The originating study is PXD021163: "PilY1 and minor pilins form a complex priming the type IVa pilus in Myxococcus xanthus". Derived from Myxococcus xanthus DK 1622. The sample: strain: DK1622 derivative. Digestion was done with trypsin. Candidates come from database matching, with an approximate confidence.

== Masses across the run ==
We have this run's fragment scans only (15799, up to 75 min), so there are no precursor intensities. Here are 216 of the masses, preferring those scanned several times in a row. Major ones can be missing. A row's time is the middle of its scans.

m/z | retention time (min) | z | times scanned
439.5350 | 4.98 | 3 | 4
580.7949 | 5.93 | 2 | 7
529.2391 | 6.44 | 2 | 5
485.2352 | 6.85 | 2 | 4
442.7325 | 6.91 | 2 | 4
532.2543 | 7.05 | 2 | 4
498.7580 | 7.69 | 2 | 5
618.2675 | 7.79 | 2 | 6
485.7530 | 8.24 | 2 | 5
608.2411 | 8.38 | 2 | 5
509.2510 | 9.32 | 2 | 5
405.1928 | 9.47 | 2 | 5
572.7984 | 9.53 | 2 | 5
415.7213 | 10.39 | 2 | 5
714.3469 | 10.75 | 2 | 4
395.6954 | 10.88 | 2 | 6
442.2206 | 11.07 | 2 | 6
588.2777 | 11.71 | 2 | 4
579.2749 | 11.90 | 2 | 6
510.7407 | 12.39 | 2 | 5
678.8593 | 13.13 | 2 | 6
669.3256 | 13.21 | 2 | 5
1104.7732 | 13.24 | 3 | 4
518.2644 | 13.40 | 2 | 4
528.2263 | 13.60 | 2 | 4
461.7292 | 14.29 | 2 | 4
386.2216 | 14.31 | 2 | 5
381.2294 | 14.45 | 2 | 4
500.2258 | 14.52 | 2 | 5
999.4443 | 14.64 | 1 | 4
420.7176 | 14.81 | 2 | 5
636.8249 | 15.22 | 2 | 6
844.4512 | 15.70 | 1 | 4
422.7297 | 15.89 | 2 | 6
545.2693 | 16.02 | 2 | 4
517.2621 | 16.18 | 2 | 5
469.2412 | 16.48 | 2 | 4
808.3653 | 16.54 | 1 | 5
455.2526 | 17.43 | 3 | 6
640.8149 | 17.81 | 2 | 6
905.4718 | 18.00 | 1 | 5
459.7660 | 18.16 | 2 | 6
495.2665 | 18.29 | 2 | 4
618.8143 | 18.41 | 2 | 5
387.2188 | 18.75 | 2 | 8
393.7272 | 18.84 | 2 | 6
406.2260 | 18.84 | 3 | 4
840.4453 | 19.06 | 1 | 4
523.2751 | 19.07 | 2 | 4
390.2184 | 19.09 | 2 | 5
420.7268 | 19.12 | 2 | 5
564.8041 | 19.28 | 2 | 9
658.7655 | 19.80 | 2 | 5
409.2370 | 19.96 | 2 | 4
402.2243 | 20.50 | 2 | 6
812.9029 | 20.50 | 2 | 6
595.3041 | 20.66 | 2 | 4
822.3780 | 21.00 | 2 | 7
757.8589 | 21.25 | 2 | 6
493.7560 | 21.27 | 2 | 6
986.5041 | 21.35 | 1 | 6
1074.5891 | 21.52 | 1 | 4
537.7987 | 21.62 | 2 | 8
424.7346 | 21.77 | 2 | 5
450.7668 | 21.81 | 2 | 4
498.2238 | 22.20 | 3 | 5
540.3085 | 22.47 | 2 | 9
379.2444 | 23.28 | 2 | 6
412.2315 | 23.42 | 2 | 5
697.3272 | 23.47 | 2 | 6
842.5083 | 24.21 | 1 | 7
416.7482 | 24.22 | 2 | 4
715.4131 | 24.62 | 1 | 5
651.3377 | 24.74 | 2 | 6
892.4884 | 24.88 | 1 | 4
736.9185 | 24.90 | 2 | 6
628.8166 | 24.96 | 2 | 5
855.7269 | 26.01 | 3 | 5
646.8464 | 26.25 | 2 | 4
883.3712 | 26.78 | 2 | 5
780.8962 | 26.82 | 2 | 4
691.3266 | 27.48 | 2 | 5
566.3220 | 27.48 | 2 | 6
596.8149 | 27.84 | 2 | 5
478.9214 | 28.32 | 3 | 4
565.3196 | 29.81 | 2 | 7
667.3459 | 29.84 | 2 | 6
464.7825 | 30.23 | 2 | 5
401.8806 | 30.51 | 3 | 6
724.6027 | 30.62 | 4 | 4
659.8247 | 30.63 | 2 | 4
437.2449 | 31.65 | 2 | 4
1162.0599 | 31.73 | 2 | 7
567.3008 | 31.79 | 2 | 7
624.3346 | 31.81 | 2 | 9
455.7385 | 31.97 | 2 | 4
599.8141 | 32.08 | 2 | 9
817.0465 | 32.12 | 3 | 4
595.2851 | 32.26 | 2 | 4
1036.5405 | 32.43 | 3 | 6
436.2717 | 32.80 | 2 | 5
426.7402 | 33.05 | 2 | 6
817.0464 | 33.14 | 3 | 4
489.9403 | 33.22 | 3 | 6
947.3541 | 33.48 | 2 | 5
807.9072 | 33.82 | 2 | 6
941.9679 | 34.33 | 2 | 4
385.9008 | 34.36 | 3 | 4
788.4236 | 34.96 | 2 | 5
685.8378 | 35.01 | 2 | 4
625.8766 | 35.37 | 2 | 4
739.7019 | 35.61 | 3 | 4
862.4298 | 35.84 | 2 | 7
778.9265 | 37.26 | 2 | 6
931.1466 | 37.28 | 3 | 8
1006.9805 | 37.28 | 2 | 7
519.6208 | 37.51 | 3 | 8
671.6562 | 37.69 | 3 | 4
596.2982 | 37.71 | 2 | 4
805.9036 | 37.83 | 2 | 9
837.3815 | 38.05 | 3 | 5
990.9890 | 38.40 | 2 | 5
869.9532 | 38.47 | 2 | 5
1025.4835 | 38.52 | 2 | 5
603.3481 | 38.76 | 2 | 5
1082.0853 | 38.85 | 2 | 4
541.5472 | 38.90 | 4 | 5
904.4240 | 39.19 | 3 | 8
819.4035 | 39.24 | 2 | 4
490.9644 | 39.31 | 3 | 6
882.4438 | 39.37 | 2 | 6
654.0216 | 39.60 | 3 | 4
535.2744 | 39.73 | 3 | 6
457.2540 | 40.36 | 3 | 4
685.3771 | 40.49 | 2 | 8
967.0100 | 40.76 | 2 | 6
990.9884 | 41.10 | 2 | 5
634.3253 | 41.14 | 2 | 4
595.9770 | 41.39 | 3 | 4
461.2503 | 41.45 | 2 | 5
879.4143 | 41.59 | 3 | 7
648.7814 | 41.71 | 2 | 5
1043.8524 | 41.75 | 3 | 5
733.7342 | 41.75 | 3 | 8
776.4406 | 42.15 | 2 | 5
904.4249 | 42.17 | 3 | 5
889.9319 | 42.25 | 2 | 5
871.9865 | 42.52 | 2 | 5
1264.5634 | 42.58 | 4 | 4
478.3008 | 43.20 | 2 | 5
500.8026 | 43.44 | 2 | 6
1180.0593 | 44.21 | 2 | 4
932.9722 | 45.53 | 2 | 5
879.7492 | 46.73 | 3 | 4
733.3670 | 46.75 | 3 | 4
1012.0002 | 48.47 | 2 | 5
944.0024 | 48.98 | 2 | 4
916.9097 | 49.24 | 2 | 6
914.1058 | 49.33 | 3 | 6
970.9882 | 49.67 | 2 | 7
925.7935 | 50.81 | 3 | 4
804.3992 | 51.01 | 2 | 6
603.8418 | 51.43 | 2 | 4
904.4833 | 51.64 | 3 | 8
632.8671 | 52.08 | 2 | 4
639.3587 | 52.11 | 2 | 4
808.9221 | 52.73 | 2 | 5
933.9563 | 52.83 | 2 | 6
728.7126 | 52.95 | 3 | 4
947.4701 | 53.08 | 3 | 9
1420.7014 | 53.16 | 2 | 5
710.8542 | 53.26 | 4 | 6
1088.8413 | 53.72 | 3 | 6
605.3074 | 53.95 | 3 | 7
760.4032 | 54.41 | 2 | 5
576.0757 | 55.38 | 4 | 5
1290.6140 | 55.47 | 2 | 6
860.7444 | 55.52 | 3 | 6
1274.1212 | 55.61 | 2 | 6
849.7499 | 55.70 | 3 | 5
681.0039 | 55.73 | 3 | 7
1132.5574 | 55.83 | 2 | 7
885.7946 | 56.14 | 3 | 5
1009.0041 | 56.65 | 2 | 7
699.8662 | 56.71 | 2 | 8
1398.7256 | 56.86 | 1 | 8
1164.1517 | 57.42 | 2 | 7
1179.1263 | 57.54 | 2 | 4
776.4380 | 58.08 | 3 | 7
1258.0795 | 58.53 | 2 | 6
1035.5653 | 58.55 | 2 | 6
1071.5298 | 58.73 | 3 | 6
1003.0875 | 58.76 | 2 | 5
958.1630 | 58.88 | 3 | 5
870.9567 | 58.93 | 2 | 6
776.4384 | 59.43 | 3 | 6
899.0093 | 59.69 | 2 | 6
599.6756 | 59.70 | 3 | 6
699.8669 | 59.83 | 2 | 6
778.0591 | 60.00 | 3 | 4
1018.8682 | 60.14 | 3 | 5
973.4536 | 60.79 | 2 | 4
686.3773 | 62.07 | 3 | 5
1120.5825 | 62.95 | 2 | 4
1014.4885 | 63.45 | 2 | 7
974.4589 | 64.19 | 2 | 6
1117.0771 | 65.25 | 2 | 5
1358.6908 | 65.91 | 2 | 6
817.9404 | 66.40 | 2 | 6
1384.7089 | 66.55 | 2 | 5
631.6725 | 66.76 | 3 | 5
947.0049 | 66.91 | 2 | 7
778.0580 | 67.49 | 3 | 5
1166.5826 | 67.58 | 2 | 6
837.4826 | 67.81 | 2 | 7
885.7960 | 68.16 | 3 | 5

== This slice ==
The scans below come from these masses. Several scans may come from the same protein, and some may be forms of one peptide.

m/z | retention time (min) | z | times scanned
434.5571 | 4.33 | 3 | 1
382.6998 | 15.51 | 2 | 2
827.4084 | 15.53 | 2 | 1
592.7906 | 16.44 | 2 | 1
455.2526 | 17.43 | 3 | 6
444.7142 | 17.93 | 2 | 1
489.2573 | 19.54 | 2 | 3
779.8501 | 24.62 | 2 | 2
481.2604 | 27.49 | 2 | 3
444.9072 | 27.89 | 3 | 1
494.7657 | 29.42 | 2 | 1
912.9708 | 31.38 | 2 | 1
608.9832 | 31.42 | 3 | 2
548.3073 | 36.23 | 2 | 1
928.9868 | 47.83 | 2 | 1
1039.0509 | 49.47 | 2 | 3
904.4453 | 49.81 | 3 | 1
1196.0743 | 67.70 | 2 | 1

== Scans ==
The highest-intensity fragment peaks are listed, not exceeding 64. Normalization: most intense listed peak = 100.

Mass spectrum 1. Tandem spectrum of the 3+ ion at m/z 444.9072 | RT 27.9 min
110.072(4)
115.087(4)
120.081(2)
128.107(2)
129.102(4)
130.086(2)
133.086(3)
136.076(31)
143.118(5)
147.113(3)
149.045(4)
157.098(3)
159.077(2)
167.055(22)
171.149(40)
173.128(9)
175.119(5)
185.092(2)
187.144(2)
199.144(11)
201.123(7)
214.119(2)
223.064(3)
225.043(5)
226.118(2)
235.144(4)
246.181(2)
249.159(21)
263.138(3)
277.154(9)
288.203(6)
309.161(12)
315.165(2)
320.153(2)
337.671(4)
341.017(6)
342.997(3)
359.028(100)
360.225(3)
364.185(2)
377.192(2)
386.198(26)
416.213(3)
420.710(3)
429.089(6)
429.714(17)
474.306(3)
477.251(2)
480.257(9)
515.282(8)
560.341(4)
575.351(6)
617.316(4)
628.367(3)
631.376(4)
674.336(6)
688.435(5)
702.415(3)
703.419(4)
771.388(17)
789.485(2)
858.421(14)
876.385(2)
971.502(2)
Ion assignments: 175.12 -> y1 +R; 480.26 -> y4 +GFT; 617.32 -> y5 +H; 309.16 -> y5 2+; 674.34 -> y6 +G; 337.67 -> y6 2+; 771.39 -> y7 +P; 386.20 -> y7 2+; 858.42 -> y8 +S; 429.71 -> y8 2+; 971.50 -> y9 +L; 199.14 -> b2 +VV; 377.19 -> y7-H2O 2+; 420.71 -> y8-H2O 2+; 477.25 -> y9-H2O 2+; 171.15 -> a2; 157.10 -> int. SP-CO; 173.13 -> int. LS-CO; 185.09 -> int. SP; 201.12 -> int. LS; 235.14 -> int. VY-CO; 249.16 -> int. YL-CO; 263.14 -> int. VY; 277.15 -> int. YL; 364.19 -> int. YLS; 110.07 -> imm H; 120.08 -> imm F; 136.08 -> imm Y
Sequences that fit:
* VVYLSPGHGFTR (prob. 0.99)
Likely co-fragmented peptide: KSAEVLAASLNVK, 3+, precursor 443.93. Ions: 147.11 -> y1; 246.18 -> y2; 360.23 -> y3; 416.21 -> b4; 515.28 -> b5; 560.34 -> y5; 628.37 -> b6; 631.38 -> y6; 702.42 -> y7

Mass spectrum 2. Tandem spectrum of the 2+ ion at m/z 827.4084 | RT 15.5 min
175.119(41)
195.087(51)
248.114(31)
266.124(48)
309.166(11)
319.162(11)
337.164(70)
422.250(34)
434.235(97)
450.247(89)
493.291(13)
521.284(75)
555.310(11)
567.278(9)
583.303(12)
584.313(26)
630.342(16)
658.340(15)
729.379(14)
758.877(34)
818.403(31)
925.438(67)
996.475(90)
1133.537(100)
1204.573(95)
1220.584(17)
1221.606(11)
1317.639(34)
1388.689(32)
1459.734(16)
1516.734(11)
Ion assignments: 175.12 -> y1 +R; 434.24 -> y4 +SAT; 925.44 -> y9; 996.48 -> y10 +A; 1133.54 -> y11 +H; 567.28 -> y11 2+; 1204.57 -> y12 +A; 1317.64 -> y13 +L; 1388.69 -> y14 +A; 1459.73 -> y15 +A; 1516.73 -> y16 +G; 758.88 -> y16 2+; 195.09 -> b2 +HG; 266.12 -> b3 +A; 337.16 -> b4 +A; 450.25 -> b5 +L; 521.28 -> b6 +A; 658.34 -> b7 +H; 729.38 -> b8 +A; 1220.58 -> b13; 248.11 -> b3-H2O; 309.17 -> a4; 422.25 -> a5; 493.29 -> a6; 818.40 -> p-H2O 2+
Sequences that fit:
* HGAALAHAGTAFDSATR (prob. 0.99)

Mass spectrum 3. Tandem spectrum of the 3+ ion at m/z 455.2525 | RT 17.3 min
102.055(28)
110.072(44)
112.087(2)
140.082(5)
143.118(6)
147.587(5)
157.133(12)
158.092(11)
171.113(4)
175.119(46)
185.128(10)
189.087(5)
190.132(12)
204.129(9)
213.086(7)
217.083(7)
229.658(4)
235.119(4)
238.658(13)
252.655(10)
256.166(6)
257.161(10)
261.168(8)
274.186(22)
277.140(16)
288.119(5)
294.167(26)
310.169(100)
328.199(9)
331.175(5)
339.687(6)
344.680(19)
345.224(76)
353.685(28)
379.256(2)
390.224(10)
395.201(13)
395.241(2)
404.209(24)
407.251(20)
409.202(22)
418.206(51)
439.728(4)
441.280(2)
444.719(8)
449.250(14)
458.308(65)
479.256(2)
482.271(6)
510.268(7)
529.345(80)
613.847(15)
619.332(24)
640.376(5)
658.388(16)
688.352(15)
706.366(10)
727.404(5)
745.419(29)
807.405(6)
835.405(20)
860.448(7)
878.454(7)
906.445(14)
Ion assignments: 175.12 -> y1 +R; 274.19 -> y2 +V; 345.22 -> y3 +A; 458.31 -> y4 +L; 229.66 -> y4 2+; 529.35 -> y5 +A; 658.39 -> y6 +E; 745.42 -> y7 +S; 860.45 -> y8 +D; 479.26 -> y9 2+ +P; 613.85 -> y11 2+ +RL; 294.17 -> b2 +HR; 147.59 -> b2 2+; 407.25 -> b3 +L; 204.13 -> b3 2+; 252.66 -> b4 2+ +P; 619.33 -> b5 +D; 310.17 -> b5 2+; 706.37 -> b6 +S; 353.69 -> b6 2+; 835.41 -> b7 +E; 418.21 -> b7 2+; 906.45 -> b8 +A; 510.27 -> b9 2+ +L; 158.09 -> y1-NH3; 257.16 -> y2-NH3; 328.20 -> y3-NH3; 441.28 -> y4-NH3; 640.38 -> y6-H2O; 727.40 -> y7-H2O; 277.14 -> b2-NH3; 390.22 -> b3-NH3; 688.35 -> b6-H2O; 344.68 -> b6-H2O 2+; 409.20 -> b7-H2O 2+; 444.72 -> b8-H2O 2+; 379.26 -> a3; 807.41 -> a7; 449.25 -> p-H2O 3+; 143.12 -> int. AV-CO; 157.13 -> int. AL-CO; 171.11 -> int. AV; 185.13 -> int. AL; 189.09 -> int. SE-CO; 213.09 -> int. PD; 217.08 -> int. SE; 256.17 -> int. ALA; 288.12 -> int. SEA; 482.27 -> int. RLPD; 102.06 -> imm E; 110.07 -> imm H; 112.09 -> imm R-NH3
Sequences that fit:
* HRLPDSEALAVR (prob. 0.99)

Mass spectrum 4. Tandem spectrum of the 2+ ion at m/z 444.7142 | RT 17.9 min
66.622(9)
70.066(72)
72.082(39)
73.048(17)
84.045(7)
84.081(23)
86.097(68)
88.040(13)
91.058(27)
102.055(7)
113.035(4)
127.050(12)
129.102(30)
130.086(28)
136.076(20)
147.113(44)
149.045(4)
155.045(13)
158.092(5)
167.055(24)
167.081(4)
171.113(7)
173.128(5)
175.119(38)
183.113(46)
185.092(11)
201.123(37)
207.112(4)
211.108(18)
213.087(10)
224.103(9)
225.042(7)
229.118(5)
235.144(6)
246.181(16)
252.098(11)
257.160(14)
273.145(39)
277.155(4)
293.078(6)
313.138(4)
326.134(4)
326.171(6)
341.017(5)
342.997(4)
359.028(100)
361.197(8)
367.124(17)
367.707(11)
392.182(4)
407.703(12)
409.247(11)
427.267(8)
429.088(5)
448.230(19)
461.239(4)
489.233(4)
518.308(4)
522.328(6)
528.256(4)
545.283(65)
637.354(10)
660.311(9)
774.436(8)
Ion assignments: 175.12 -> y1 +R; 361.20 -> y2 +W; 448.23 -> y3 +S; 545.28 -> y4 +P; 273.15 -> y4 2+; 660.31 -> y5 +D; 229.12 -> b2 +EV; 158.09 -> y1-NH3; 528.26 -> y4-NH3; 211.11 -> b2-H2O; 326.13 -> b3-H2O; 102.06 -> a1; 201.12 -> a2; 70.07 -> imm P; 72.08 -> imm V; 84.05 -> imm E-H2O; 88.04 -> imm D
Sequences that fit:
* EVDPSWR (prob. 0.98)

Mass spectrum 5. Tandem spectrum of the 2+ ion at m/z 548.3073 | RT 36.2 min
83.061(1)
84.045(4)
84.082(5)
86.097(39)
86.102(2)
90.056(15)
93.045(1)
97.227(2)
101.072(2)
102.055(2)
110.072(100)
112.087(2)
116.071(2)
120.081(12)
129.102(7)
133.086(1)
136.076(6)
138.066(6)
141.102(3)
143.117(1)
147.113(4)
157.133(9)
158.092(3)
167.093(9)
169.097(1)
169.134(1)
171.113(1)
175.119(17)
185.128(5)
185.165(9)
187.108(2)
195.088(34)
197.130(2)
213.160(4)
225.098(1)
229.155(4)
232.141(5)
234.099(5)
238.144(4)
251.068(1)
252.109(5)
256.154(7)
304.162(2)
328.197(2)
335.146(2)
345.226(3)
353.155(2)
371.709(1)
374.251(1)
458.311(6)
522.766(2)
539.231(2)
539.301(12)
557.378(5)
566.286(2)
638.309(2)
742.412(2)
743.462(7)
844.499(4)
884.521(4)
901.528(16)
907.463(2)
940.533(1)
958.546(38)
Ion assignments: 175.12 -> y1 +R; 232.14 -> y2 +G; 345.23 -> y3 +L; 458.31 -> y4 +L; 557.38 -> y5 +V; 743.46 -> y6 +W; 844.50 -> y7 +T; 901.53 -> y8 +G; 958.55 -> y9 +G; 195.09 -> b2 +HG; 252.11 -> b3 +G; 353.16 -> b4 +T; 539.23 -> b5 +W; 638.31 -> b6 +V; 158.09 -> y1-NH3; 328.20 -> y3-NH3; 940.53 -> y9-H2O; 234.10 -> b3-H2O; 335.15 -> b4-H2O; 167.09 -> a2; 539.30 -> p-H2O 2+; 143.12 -> int. LG-CO; 171.11 -> int. LG; 185.17 -> int. VL-CO; 213.16 -> int. VL; 86.10 -> imm L/I; 110.07 -> imm H; 112.09 -> imm R-NH3
Sequences that fit:
* HGGTWVLLGR (prob. 0.99)

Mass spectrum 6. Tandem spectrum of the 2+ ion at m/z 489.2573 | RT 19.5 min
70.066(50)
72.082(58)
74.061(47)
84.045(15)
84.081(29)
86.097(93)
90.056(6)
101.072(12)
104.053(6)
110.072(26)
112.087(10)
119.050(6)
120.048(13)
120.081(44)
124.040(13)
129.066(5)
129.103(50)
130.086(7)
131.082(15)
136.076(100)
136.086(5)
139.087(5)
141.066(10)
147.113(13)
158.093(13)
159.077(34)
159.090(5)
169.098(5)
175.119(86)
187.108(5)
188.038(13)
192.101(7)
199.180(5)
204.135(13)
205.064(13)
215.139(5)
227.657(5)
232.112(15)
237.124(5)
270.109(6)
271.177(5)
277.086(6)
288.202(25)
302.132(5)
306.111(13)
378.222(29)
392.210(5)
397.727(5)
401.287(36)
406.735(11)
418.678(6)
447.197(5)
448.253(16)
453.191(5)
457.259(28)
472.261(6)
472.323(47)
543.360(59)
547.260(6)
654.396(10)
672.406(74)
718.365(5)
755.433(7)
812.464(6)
Ion assignments: 175.12 -> y1 +R; 288.20 -> y2 +I; 401.29 -> y3 +I; 472.32 -> y4 +A; 543.36 -> y5 +A; 672.41 -> y6 +E; 159.08 -> b2 +TG; 306.11 -> b3 +M[+15.9949]; 158.09 -> y1-NH3; 271.18 -> y2-NH3; 654.40 -> y6-H2O; 812.46 -> y8-CH4SO; 141.07 -> b2-H2O; 74.06 -> a1; 131.08 -> a2; 457.26 -> p-CH4SO 2+; 205.06 -> int. GM[+15.9949]; 277.09 -> int. M[+15.9949]E; 84.05 -> imm E-H2O; 86.10 -> imm L/I; 104.05 -> imm M; 112.09 -> imm R-NH3
Sequences that fit:
* TGM[+15.9949]EAAIIR (prob. 0.99)

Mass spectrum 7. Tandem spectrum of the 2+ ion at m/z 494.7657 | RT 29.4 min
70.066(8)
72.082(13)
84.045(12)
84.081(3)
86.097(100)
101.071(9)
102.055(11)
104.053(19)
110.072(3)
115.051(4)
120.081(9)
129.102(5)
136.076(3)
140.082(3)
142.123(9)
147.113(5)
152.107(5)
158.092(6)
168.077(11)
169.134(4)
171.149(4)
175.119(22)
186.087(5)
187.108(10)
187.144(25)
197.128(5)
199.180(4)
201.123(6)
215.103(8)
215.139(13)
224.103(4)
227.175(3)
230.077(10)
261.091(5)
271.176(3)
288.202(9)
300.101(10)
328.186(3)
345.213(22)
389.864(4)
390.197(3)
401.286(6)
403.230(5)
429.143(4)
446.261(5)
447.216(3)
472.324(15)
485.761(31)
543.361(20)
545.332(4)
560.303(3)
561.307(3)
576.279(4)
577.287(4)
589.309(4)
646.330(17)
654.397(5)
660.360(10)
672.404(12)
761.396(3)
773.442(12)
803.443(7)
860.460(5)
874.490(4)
Ion assignments: 175.12 -> y1 +R; 288.20 -> y2 +L; 401.29 -> y3 +I; 472.32 -> y4 +A; 543.36 -> y5 +A; 672.40 -> y6 +E; 803.44 -> y7 +M; 860.46 -> y8 +G; 186.09 -> b2 +QG; 271.18 -> y2-NH3; 654.40 -> y6-H2O; 168.08 -> b2-H2O; 300.10 -> b3-NH3; 429.14 -> b4-NH3; 101.07 -> a1; 158.09 -> a2; 485.76 -> p-H2O 2+; 199.18 -> int. IL-CO; 227.18 -> int. IL; 261.09 -> int. ME; 84.05 -> imm E-H2O; 86.10 -> imm L/I; 102.06 -> imm E; 104.05 -> imm M
Sequences that fit:
* QGMEAAILR (prob. 0.99)
Likely co-fragmented peptide: LTLDVTPTK, 2+, precursor 494.29. Ions: 147.11 -> y1; 215.14 -> b2; 345.21 -> y3; 446.26 -> y4; 545.33 -> y5; 660.36 -> y6; 773.44 -> y7; 874.49 -> y8

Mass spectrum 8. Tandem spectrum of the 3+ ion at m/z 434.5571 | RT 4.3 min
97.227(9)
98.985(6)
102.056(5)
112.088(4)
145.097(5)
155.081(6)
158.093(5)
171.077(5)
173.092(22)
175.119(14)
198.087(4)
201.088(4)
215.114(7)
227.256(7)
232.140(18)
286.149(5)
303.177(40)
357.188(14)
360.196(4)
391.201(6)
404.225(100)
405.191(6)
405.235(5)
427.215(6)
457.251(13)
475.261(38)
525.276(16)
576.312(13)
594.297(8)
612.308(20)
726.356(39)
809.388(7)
Ion assignments: 175.12 -> y1 +R; 232.14 -> y2 +G; 303.18 -> y3 +A; 404.23 -> y4 +T; 475.26 -> y5 +A; 576.31 -> y6 +T; 201.09 -> b2 +AE; 357.19 -> b3 +R; 525.28 -> b5 +PA; 612.31 -> b6 +S; 726.36 -> b7 +N; 158.09 -> y1-NH3; 215.11 -> y2-NH3; 286.15 -> y3-NH3; 457.25 -> y5-H2O; 594.30 -> b6-H2O; 809.39 -> b8-H2O; 405.19 -> b8-H2O 2+; 173.09 -> a2; 102.06 -> imm E; 112.09 -> imm R-NH3
Sequences that fit:
* AERPASNTATAGR (prob. 0.99)

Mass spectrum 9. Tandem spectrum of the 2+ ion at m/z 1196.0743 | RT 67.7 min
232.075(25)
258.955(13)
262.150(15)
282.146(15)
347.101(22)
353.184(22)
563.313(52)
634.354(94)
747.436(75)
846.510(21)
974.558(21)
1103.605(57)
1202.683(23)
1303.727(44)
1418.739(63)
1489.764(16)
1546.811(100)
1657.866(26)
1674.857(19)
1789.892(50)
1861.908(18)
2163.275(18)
Ion assignments: 262.15 -> y2 +SR; 563.31 -> y5 +STL; 634.35 -> y6 +A; 747.44 -> y7 +I; 846.51 -> y8 +V; 974.56 -> y9 +Q; 1103.61 -> y10 +E; 1202.68 -> y11 +V; 1303.73 -> y12 +T; 1418.74 -> y13 +D; 1489.76 -> y14 +A; 1546.81 -> y15 +G; 1674.86 -> y16 +Q; 1789.89 -> y17 +D; 1657.87 -> y16-NH3; 282.15 -> b3-H2O; 353.18 -> b4-H2O; 232.08 -> int. AC[+57.0215]; 347.10 -> int. C[+57.0215]AD
Sequences that fit:
* EGLAC[+57.0215]ADQGADTVEQVIASTLSR (prob. 0.99)

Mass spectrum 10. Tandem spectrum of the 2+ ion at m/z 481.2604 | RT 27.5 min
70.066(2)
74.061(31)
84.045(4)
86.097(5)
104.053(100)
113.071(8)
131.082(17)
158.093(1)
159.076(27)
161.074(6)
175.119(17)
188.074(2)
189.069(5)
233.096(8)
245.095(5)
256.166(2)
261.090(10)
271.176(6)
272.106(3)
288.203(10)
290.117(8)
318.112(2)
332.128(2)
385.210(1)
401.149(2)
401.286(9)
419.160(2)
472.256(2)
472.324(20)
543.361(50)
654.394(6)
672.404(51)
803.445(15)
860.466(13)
Compared with scan 6, this peptide measures about 15.99 Da lighter. Recurring here: scan 6's b2, y1, y2, y3, y4, y5 and y6. Shifted by that mass: scan 6's b3 to 290.12.
Ion assignments: 175.12 -> y1 +R; 288.20 -> y2 +I; 401.29 -> y3 +I; 472.32 -> y4 +A; 543.36 -> y5 +A; 672.40 -> y6 +E; 803.45 -> y7 +M; 860.47 -> y8 +G; 159.08 -> b2 +TG; 290.12 -> b3 +M; 419.16 -> b4 +E; 158.09 -> y1-NH3; 271.18 -> y2-NH3; 654.39 -> y6-H2O; 272.11 -> b3-H2O; 401.15 -> b4-H2O; 74.06 -> a1; 131.08 -> a2; 472.26 -> p-H2O 2+; 161.07 -> int. GM-CO; 189.07 -> int. GM; 233.10 -> int. ME-CO; 256.17 -> int. AAI; 261.09 -> int. ME; 318.11 -> int. GME; 332.13 -> int. MEA; 385.21 -> int. EAAI; 84.05 -> imm E-H2O; 86.10 -> imm L/I; 104.05 -> imm M
Sequences that fit:
* TGMEAAIIR (prob. 0.99)

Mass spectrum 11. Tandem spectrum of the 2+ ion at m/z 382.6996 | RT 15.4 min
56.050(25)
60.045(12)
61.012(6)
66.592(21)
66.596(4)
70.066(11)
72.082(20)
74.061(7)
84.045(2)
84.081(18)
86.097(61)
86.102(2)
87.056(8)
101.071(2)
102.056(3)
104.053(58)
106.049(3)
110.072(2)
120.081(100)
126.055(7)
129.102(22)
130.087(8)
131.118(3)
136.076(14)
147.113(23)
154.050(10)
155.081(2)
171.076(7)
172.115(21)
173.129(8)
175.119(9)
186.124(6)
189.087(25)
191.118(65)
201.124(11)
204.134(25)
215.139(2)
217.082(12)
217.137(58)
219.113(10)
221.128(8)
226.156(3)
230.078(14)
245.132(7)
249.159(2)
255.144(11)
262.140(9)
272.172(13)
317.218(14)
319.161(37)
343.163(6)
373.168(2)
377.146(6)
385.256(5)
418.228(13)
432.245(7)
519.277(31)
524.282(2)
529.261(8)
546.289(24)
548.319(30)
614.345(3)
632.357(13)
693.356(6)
Ion assignments: 147.11 -> y1 +K; 204.13 -> y2 +G; 317.22 -> y3 +L; 432.25 -> y4 +D; 546.29 -> y5 +N; 693.36 -> y6 +F; 219.11 -> b2 +AF; 129.10 -> y1-H2O; 130.09 -> y1-NH3; 186.12 -> y2-H2O; 529.26 -> y5-NH3; 191.12 -> a2; 343.16 -> int. NDL; 377.15 -> int. FND; 84.08 -> imm K-NH3; 86.10 -> imm L/I; 87.06 -> imm N; 120.08 -> imm F
Sequences that fit:
* AFNDLGK (prob. 0.99)

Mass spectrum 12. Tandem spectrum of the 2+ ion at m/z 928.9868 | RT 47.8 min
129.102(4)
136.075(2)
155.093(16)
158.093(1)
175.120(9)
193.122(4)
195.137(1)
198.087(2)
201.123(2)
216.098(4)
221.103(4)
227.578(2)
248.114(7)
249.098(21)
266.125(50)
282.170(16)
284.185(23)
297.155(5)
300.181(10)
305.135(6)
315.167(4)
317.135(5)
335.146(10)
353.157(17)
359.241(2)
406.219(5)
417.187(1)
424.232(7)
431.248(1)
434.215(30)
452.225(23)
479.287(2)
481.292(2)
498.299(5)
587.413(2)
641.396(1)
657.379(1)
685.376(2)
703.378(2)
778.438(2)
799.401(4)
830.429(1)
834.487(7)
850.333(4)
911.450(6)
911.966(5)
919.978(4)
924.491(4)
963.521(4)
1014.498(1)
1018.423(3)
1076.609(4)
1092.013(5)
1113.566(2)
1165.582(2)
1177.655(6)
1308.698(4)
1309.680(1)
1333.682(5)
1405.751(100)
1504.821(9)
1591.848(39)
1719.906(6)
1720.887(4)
Ion assignments: 175.12 -> y1 +R; 359.24 -> y3 +LA; 834.49 -> y7; 963.52 -> y8 +E; 1076.61 -> y9 +L; 1177.66 -> y10 +T; 1308.70 -> y11 +M; 1405.75 -> y12 +P; 703.38 -> y12 2+; 1504.82 -> y13 +V; 1591.85 -> y14 +S; 1719.91 -> y15 +Q; 266.13 -> b2 +HQ; 353.16 -> b3 +S; 452.23 -> b4 +V; 158.09 -> y1-NH3; 248.11 -> b2-H2O; 249.10 -> b2-NH3; 335.15 -> b3-H2O; 434.22 -> b4-H2O; 424.23 -> a4; 919.98 -> p-H2O 2+; 198.09 -> int. QS-H2O; 216.10 -> int. QS; 297.16 -> int. QSV-H2O; 315.17 -> int. QSV; 136.08 -> imm Y
Sequences that fit:
* HQSVPMTLEAQYLLAR (prob. 0.99)

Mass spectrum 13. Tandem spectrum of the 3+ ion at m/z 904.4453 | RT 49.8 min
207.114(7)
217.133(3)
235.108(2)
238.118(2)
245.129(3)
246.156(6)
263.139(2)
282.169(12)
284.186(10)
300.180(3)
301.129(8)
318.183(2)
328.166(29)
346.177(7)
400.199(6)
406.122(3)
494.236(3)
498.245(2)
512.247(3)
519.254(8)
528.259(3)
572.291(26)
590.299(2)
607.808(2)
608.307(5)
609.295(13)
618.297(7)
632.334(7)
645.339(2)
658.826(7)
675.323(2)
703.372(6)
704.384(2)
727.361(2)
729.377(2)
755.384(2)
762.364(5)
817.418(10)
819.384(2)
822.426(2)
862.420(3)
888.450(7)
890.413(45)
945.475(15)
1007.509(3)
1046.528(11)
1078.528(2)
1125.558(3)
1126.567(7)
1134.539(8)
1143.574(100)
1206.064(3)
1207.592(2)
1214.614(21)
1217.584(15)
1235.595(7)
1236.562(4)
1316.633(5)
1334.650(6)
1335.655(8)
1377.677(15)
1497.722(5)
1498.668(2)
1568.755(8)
Ion assignments: 519.25 -> y4; 632.33 -> y5 +L; 703.37 -> y6 +A; 817.42 -> y7 +N; 888.45 -> y8 +A; 945.48 -> y9 +G; 1046.53 -> y10 +T; 1143.57 -> y11 +P; 572.29 -> y11 2+; 1214.61 -> y12 +A; 607.81 -> y12 2+; 1377.68 -> y13 +Y; 301.13 -> b2 +YH; 400.20 -> b3 +V; 528.26 -> b4 +Q; 675.32 -> b5 +F; 762.36 -> b6 +S; 819.38 -> b7 +G; 890.41 -> b8 +A; 494.24 -> b9 2+ +P; 1134.54 -> b10 +F; 1235.60 -> b11 +T; 618.30 -> b11 2+; 1334.65 -> b12 +V; 1497.72 -> b13 +Y; 1568.76 -> b14 +A; 1125.56 -> y11-H2O; 1126.57 -> y11-NH3; 1217.58 -> b11-H2O; 609.30 -> b11-H2O 2+; 1316.63 -> b12-H2O; 658.83 -> b12-H2O 2+; 862.42 -> a8; 1207.59 -> a11; 207.11 -> int. FS-CO; 217.13 -> int. PF-CO; 235.11 -> int. FS; 245.13 -> int. PF; 263.14 -> int. VY; 328.17 -> int. PFT-H2O; 346.18 -> int. PFT; 512.25 -> int. PTGANA; 608.31 -> int. PFTVY; 1335.66 -> b12 isotope
Sequences that fit:
* YHVQFSGAPFTVYAPTGANALTNER (prob. 0.99)

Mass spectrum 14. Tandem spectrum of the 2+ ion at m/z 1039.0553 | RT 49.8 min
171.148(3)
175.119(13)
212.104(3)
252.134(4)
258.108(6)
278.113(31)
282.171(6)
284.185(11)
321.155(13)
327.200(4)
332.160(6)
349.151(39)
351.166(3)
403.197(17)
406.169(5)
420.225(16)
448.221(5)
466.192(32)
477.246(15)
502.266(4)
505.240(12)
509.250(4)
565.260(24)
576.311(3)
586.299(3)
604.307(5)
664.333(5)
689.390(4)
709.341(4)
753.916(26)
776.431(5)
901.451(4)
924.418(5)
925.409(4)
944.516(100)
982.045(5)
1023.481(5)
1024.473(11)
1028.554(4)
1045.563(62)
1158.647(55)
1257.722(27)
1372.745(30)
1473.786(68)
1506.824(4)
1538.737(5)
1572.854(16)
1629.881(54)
Ion assignments: 175.12 -> y1 +R; 689.39 -> y7; 776.43 -> y8 +S; 944.52 -> y10 +PA; 1045.56 -> y11 +T; 1158.65 -> y12 +L; 1257.72 -> y13 +V; 1372.75 -> y14 +D; 1473.79 -> y15 +T; 1572.85 -> y16 +V; 1629.88 -> y17 +G; 278.11 -> b3 +GGY; 349.15 -> b4 +A; 448.22 -> b5 +V; 505.24 -> b6 +G; 604.31 -> b7 +V; 586.30 -> b7-H2O; 901.45 -> b10-H2O; 321.16 -> a4; 420.23 -> a5; 477.25 -> a6; 576.31 -> a7; 327.20 -> int. AVGV
Sequences that fit:
* GGYAVGVTDVLTPASGGTSVLR (prob. 0.90)

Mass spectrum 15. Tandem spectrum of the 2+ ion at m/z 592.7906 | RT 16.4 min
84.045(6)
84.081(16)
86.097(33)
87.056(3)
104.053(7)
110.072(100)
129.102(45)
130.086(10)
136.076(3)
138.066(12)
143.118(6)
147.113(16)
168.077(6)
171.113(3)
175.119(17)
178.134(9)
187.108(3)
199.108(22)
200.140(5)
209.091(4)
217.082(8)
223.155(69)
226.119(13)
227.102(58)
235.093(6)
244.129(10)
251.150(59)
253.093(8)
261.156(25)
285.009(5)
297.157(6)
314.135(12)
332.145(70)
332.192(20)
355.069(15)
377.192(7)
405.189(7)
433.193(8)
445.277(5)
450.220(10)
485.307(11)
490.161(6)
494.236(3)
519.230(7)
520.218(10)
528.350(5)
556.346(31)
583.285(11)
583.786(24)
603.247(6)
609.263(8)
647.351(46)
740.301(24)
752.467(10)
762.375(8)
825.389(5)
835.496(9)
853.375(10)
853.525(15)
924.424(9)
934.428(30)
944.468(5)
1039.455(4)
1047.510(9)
Ion assignments: 147.11 -> y1 +K; 261.16 -> y2 +N; 332.19 -> y3 +A; 445.28 -> y4 +I; 934.43 -> y9; 1047.51 -> y10 +L; 251.15 -> b2 +HL; 494.24 -> b5 +GAD; 609.26 -> b6 +D; 740.30 -> b7 +M; 924.42 -> b9 +IA; 129.10 -> y1-H2O; 130.09 -> y1-NH3; 244.13 -> y2-NH3; 223.16 -> a2; 583.79 -> p-H2O 2+; 143.12 -> int. LG-CO; 171.11 -> int. LG; 84.08 -> imm K-NH3; 86.10 -> imm L/I; 87.06 -> imm N; 104.05 -> imm M; 110.07 -> imm H
Sequences that fit:
* HLGADDMIANK (prob. 0.98)

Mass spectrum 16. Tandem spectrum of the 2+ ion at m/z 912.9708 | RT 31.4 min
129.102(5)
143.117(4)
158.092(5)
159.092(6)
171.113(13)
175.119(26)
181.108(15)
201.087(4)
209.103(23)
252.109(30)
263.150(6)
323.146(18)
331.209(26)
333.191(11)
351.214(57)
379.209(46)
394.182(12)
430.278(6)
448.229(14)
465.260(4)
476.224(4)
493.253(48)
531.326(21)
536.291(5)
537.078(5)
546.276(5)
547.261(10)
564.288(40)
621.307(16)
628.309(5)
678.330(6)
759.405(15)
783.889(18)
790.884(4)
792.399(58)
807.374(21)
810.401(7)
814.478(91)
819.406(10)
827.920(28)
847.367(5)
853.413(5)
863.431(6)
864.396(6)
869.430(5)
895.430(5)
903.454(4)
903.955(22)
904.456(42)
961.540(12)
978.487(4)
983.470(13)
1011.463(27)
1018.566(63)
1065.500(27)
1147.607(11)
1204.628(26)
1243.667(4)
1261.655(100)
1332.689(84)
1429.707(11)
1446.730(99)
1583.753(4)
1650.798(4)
Ion assignments: 175.12 -> y1 +R; 331.21 -> y3 +GV; 430.28 -> y4 +V; 531.33 -> y5 +T; 814.48 -> y8 +PSV; 961.54 -> y9 +F; 1018.57 -> y10 +G; 1147.61 -> y11 +E; 1204.63 -> y12 +G; 1261.66 -> y13 +G; 1332.69 -> y14 +A; 1446.73 -> y15 +N; 792.40 -> y16 2+ +H; 827.92 -> y17 2+ +A; 863.43 -> y18 2+ +A; 171.11 -> b2 +VA; 379.21 -> b4 +AH; 493.25 -> b5 +N; 564.29 -> b6 +A; 621.31 -> b7 +G; 678.33 -> b8 +G; 807.37 -> b9 +E; 864.40 -> b10 +G; 1011.46 -> b11 +F; 158.09 -> y1-NH3; 1429.71 -> y15-NH3; 783.89 -> y16-NH3 2+; 819.41 -> y17-NH3 2+; 476.22 -> b5-NH3; 546.28 -> b6-H2O; 547.26 -> b6-NH3; 847.37 -> b10-NH3; 143.12 -> a2; 351.21 -> a4; 536.29 -> a6; 983.47 -> a11; 904.46 -> p-NH3 2+; 181.11 -> int. AH-CO; 209.10 -> int. AH; 252.11 -> int. HN; 323.15 -> int. AHN; 394.18 -> int. AAHN
Sequences that fit:
* VAAHNAGGEGFPSVTVGVR (prob. 0.99)

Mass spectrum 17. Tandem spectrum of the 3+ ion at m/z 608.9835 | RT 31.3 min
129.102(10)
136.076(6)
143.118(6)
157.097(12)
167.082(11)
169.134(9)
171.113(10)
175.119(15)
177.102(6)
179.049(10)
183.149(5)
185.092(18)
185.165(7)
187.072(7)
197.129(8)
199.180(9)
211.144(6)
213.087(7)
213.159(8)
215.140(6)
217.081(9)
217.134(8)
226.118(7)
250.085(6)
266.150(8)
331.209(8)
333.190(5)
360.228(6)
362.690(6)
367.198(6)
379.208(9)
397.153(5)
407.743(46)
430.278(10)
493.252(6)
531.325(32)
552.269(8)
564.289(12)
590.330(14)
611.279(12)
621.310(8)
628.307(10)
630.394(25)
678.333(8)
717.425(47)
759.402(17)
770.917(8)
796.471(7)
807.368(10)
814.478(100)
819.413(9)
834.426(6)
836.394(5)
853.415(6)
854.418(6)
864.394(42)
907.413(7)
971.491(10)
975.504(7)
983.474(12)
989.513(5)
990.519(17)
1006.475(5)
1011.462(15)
The same neutral mass as scan 16, in a different charge state and at about the same time. Shared peaks include scan 16's b9, b10, b11, y1, y3, y4, y5 and y8.
Ion assignments: 175.12 -> y1 +R; 331.21 -> y3 +GV; 430.28 -> y4 +V; 531.33 -> y5 +T; 630.39 -> y6 +V; 717.43 -> y7 +S; 814.48 -> y8 +P; 407.74 -> y8 2+; 171.11 -> b2 +VA; 379.21 -> b4 +AH; 493.25 -> b5 +N; 564.29 -> b6 +A; 621.31 -> b7 +G; 678.33 -> b8 +G; 807.37 -> b9 +E; 864.39 -> b10 +G; 1011.46 -> b11 +F; 796.47 -> y8-H2O; 819.41 -> y17-NH3 2+; 143.12 -> a2; 983.47 -> a11; 129.10 -> int. VG-CO; 157.10 -> int. VG; 167.08 -> int. PS-H2O; 185.09 -> int. PS; 187.07 -> int. GE
Sequences that fit:
* VAAHNAGGEGFPSVTVGVR (prob. 0.99)

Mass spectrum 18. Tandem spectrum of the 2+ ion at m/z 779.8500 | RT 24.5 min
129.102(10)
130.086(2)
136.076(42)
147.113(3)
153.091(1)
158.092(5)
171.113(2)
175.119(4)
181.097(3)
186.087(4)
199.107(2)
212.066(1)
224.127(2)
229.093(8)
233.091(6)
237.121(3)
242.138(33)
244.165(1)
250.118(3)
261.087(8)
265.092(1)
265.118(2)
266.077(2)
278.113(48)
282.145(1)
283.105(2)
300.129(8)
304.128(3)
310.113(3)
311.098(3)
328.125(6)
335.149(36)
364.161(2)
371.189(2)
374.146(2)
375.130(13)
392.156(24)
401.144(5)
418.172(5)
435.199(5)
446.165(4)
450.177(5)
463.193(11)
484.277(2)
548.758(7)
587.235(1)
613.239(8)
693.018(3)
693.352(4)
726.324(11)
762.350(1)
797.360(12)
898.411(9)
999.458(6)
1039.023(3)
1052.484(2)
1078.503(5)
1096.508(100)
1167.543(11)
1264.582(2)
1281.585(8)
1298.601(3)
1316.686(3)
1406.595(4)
Ion assignments: 175.12 -> y1 +R; 335.15 -> y2 +C[+57.0215]; 450.18 -> y3 +D; 613.24 -> y4 +Y; 726.32 -> y5 +L; 797.36 -> y6 +A; 898.41 -> y7 +T; 999.46 -> y8 +T; 1096.51 -> y9 +P; 548.76 -> y9 2+; 1167.54 -> y10 +A; 1281.59 -> y11 +N; 278.11 -> b2 +YN; 392.16 -> b3 +N; 463.19 -> b4 +A; 158.09 -> y1-NH3; 1078.50 -> y9-H2O; 261.09 -> b2-NH3; 374.15 -> b3-H2O; 375.13 -> b3-NH3; 446.17 -> b4-NH3; 250.12 -> a2; 364.16 -> a3; 435.20 -> a4; 171.11 -> int. PT-CO; 181.10 -> int. PT-H2O; 186.09 -> int. NA; 199.11 -> int. PT; 229.09 -> int. NN; 300.13 -> int. NNA; 484.28 -> int. PTTAL; 136.08 -> imm Y
Sequences that fit:
* YNNAPTTALYDC[+57.0215]R (prob. 0.90)

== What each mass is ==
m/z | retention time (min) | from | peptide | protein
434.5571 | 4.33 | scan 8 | AERPASNTATAGR | MotA/TolQ/ExbB proton channel family protein (Q1CYB8)
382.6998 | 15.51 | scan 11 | AFNDLGK | MotA/TolQ/ExbB proton channel family protein (Q1CYB8)
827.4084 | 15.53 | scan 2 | HGAALAHAGTAFDSATR | N-acetylmuramoyl-L-alanine amidase (Q1D8J2)
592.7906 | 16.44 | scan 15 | HLGADDMIANK | HAD-superfamily subfamily IB hydrolase, TIGR01490 (Q1DC41)
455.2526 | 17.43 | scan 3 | HRLPDSEALAVR | MotA/TolQ/ExbB proton channel family protein (Q1CYB8)
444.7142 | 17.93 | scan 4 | EVDPSWR | N-acetylmuramoyl-L-alanine amidase (Q1D8J2)
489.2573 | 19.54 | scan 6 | TGM[+15.9949]EAAIIR | MotA/TolQ/ExbB proton channel family protein (Q1CYB8)
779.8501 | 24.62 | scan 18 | YNNAPTTALYDC[+57.0215]R | fibA
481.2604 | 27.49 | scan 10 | TGMEAAIIR | MotA/TolQ/ExbB proton channel family protein (Q1CYB8)
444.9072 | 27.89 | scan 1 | VVYLSPGHGFTR | N-acetylmuramoyl-L-alanine amidase (Q1D8J2)
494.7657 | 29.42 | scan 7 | QGMEAAILR | a variant or close relative of MotA/TolQ/ExbB proton channel family protein (Q1CYB8)
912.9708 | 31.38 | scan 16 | VAAHNAGGEGFPSVTVGVR | N-acetylmuramoyl-L-alanine amidase (Q1D8J2)
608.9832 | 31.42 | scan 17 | VAAHNAGGEGFPSVTVGVR | N-acetylmuramoyl-L-alanine amidase (Q1D8J2)
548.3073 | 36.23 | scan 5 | HGGTWVLLGR | N-acetylmuramoyl-L-alanine amidase (Q1D8J2)
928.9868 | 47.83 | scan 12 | HQSVPMTLEAQYLLAR | Long-chain-fatty-acid--CoA ligase (Q1D6L1)
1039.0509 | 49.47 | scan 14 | GGYAVGVTDVLTPASGGTSVLR | N-acetylmuramoyl-L-alanine amidase (Q1D8J2)
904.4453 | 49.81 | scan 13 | YHVQFSGAPFTVYAPTGANALTNER | N-acetylmuramoyl-L-alanine amidase (Q1D8J2)
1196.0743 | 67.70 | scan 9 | EGLAC[+57.0215]ADQGADTVEQVIASTLSR | a variant or close relative of MotA/TolQ/ExbB proton channel family protein (Q1CYB8)

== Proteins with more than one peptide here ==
- Scans 1, 2, 4, 5, 13, 14, 16 and 17: 7 peptides of N-acetylmuramoyl-L-alanine amidase (MXAN_2814, Q1D8J2). These scans cover residues 15-26, 185-194, 253-277, 356-362, 508-526, 579-595 and 705-726 of its 867 residues.
- Scans 3, 6, 7, 8, 9, 10 and 11: 6 peptides of MotA/TolQ/ExbB proton channel family protein (MXAN_6483, Q1CYB8) or of its close relatives.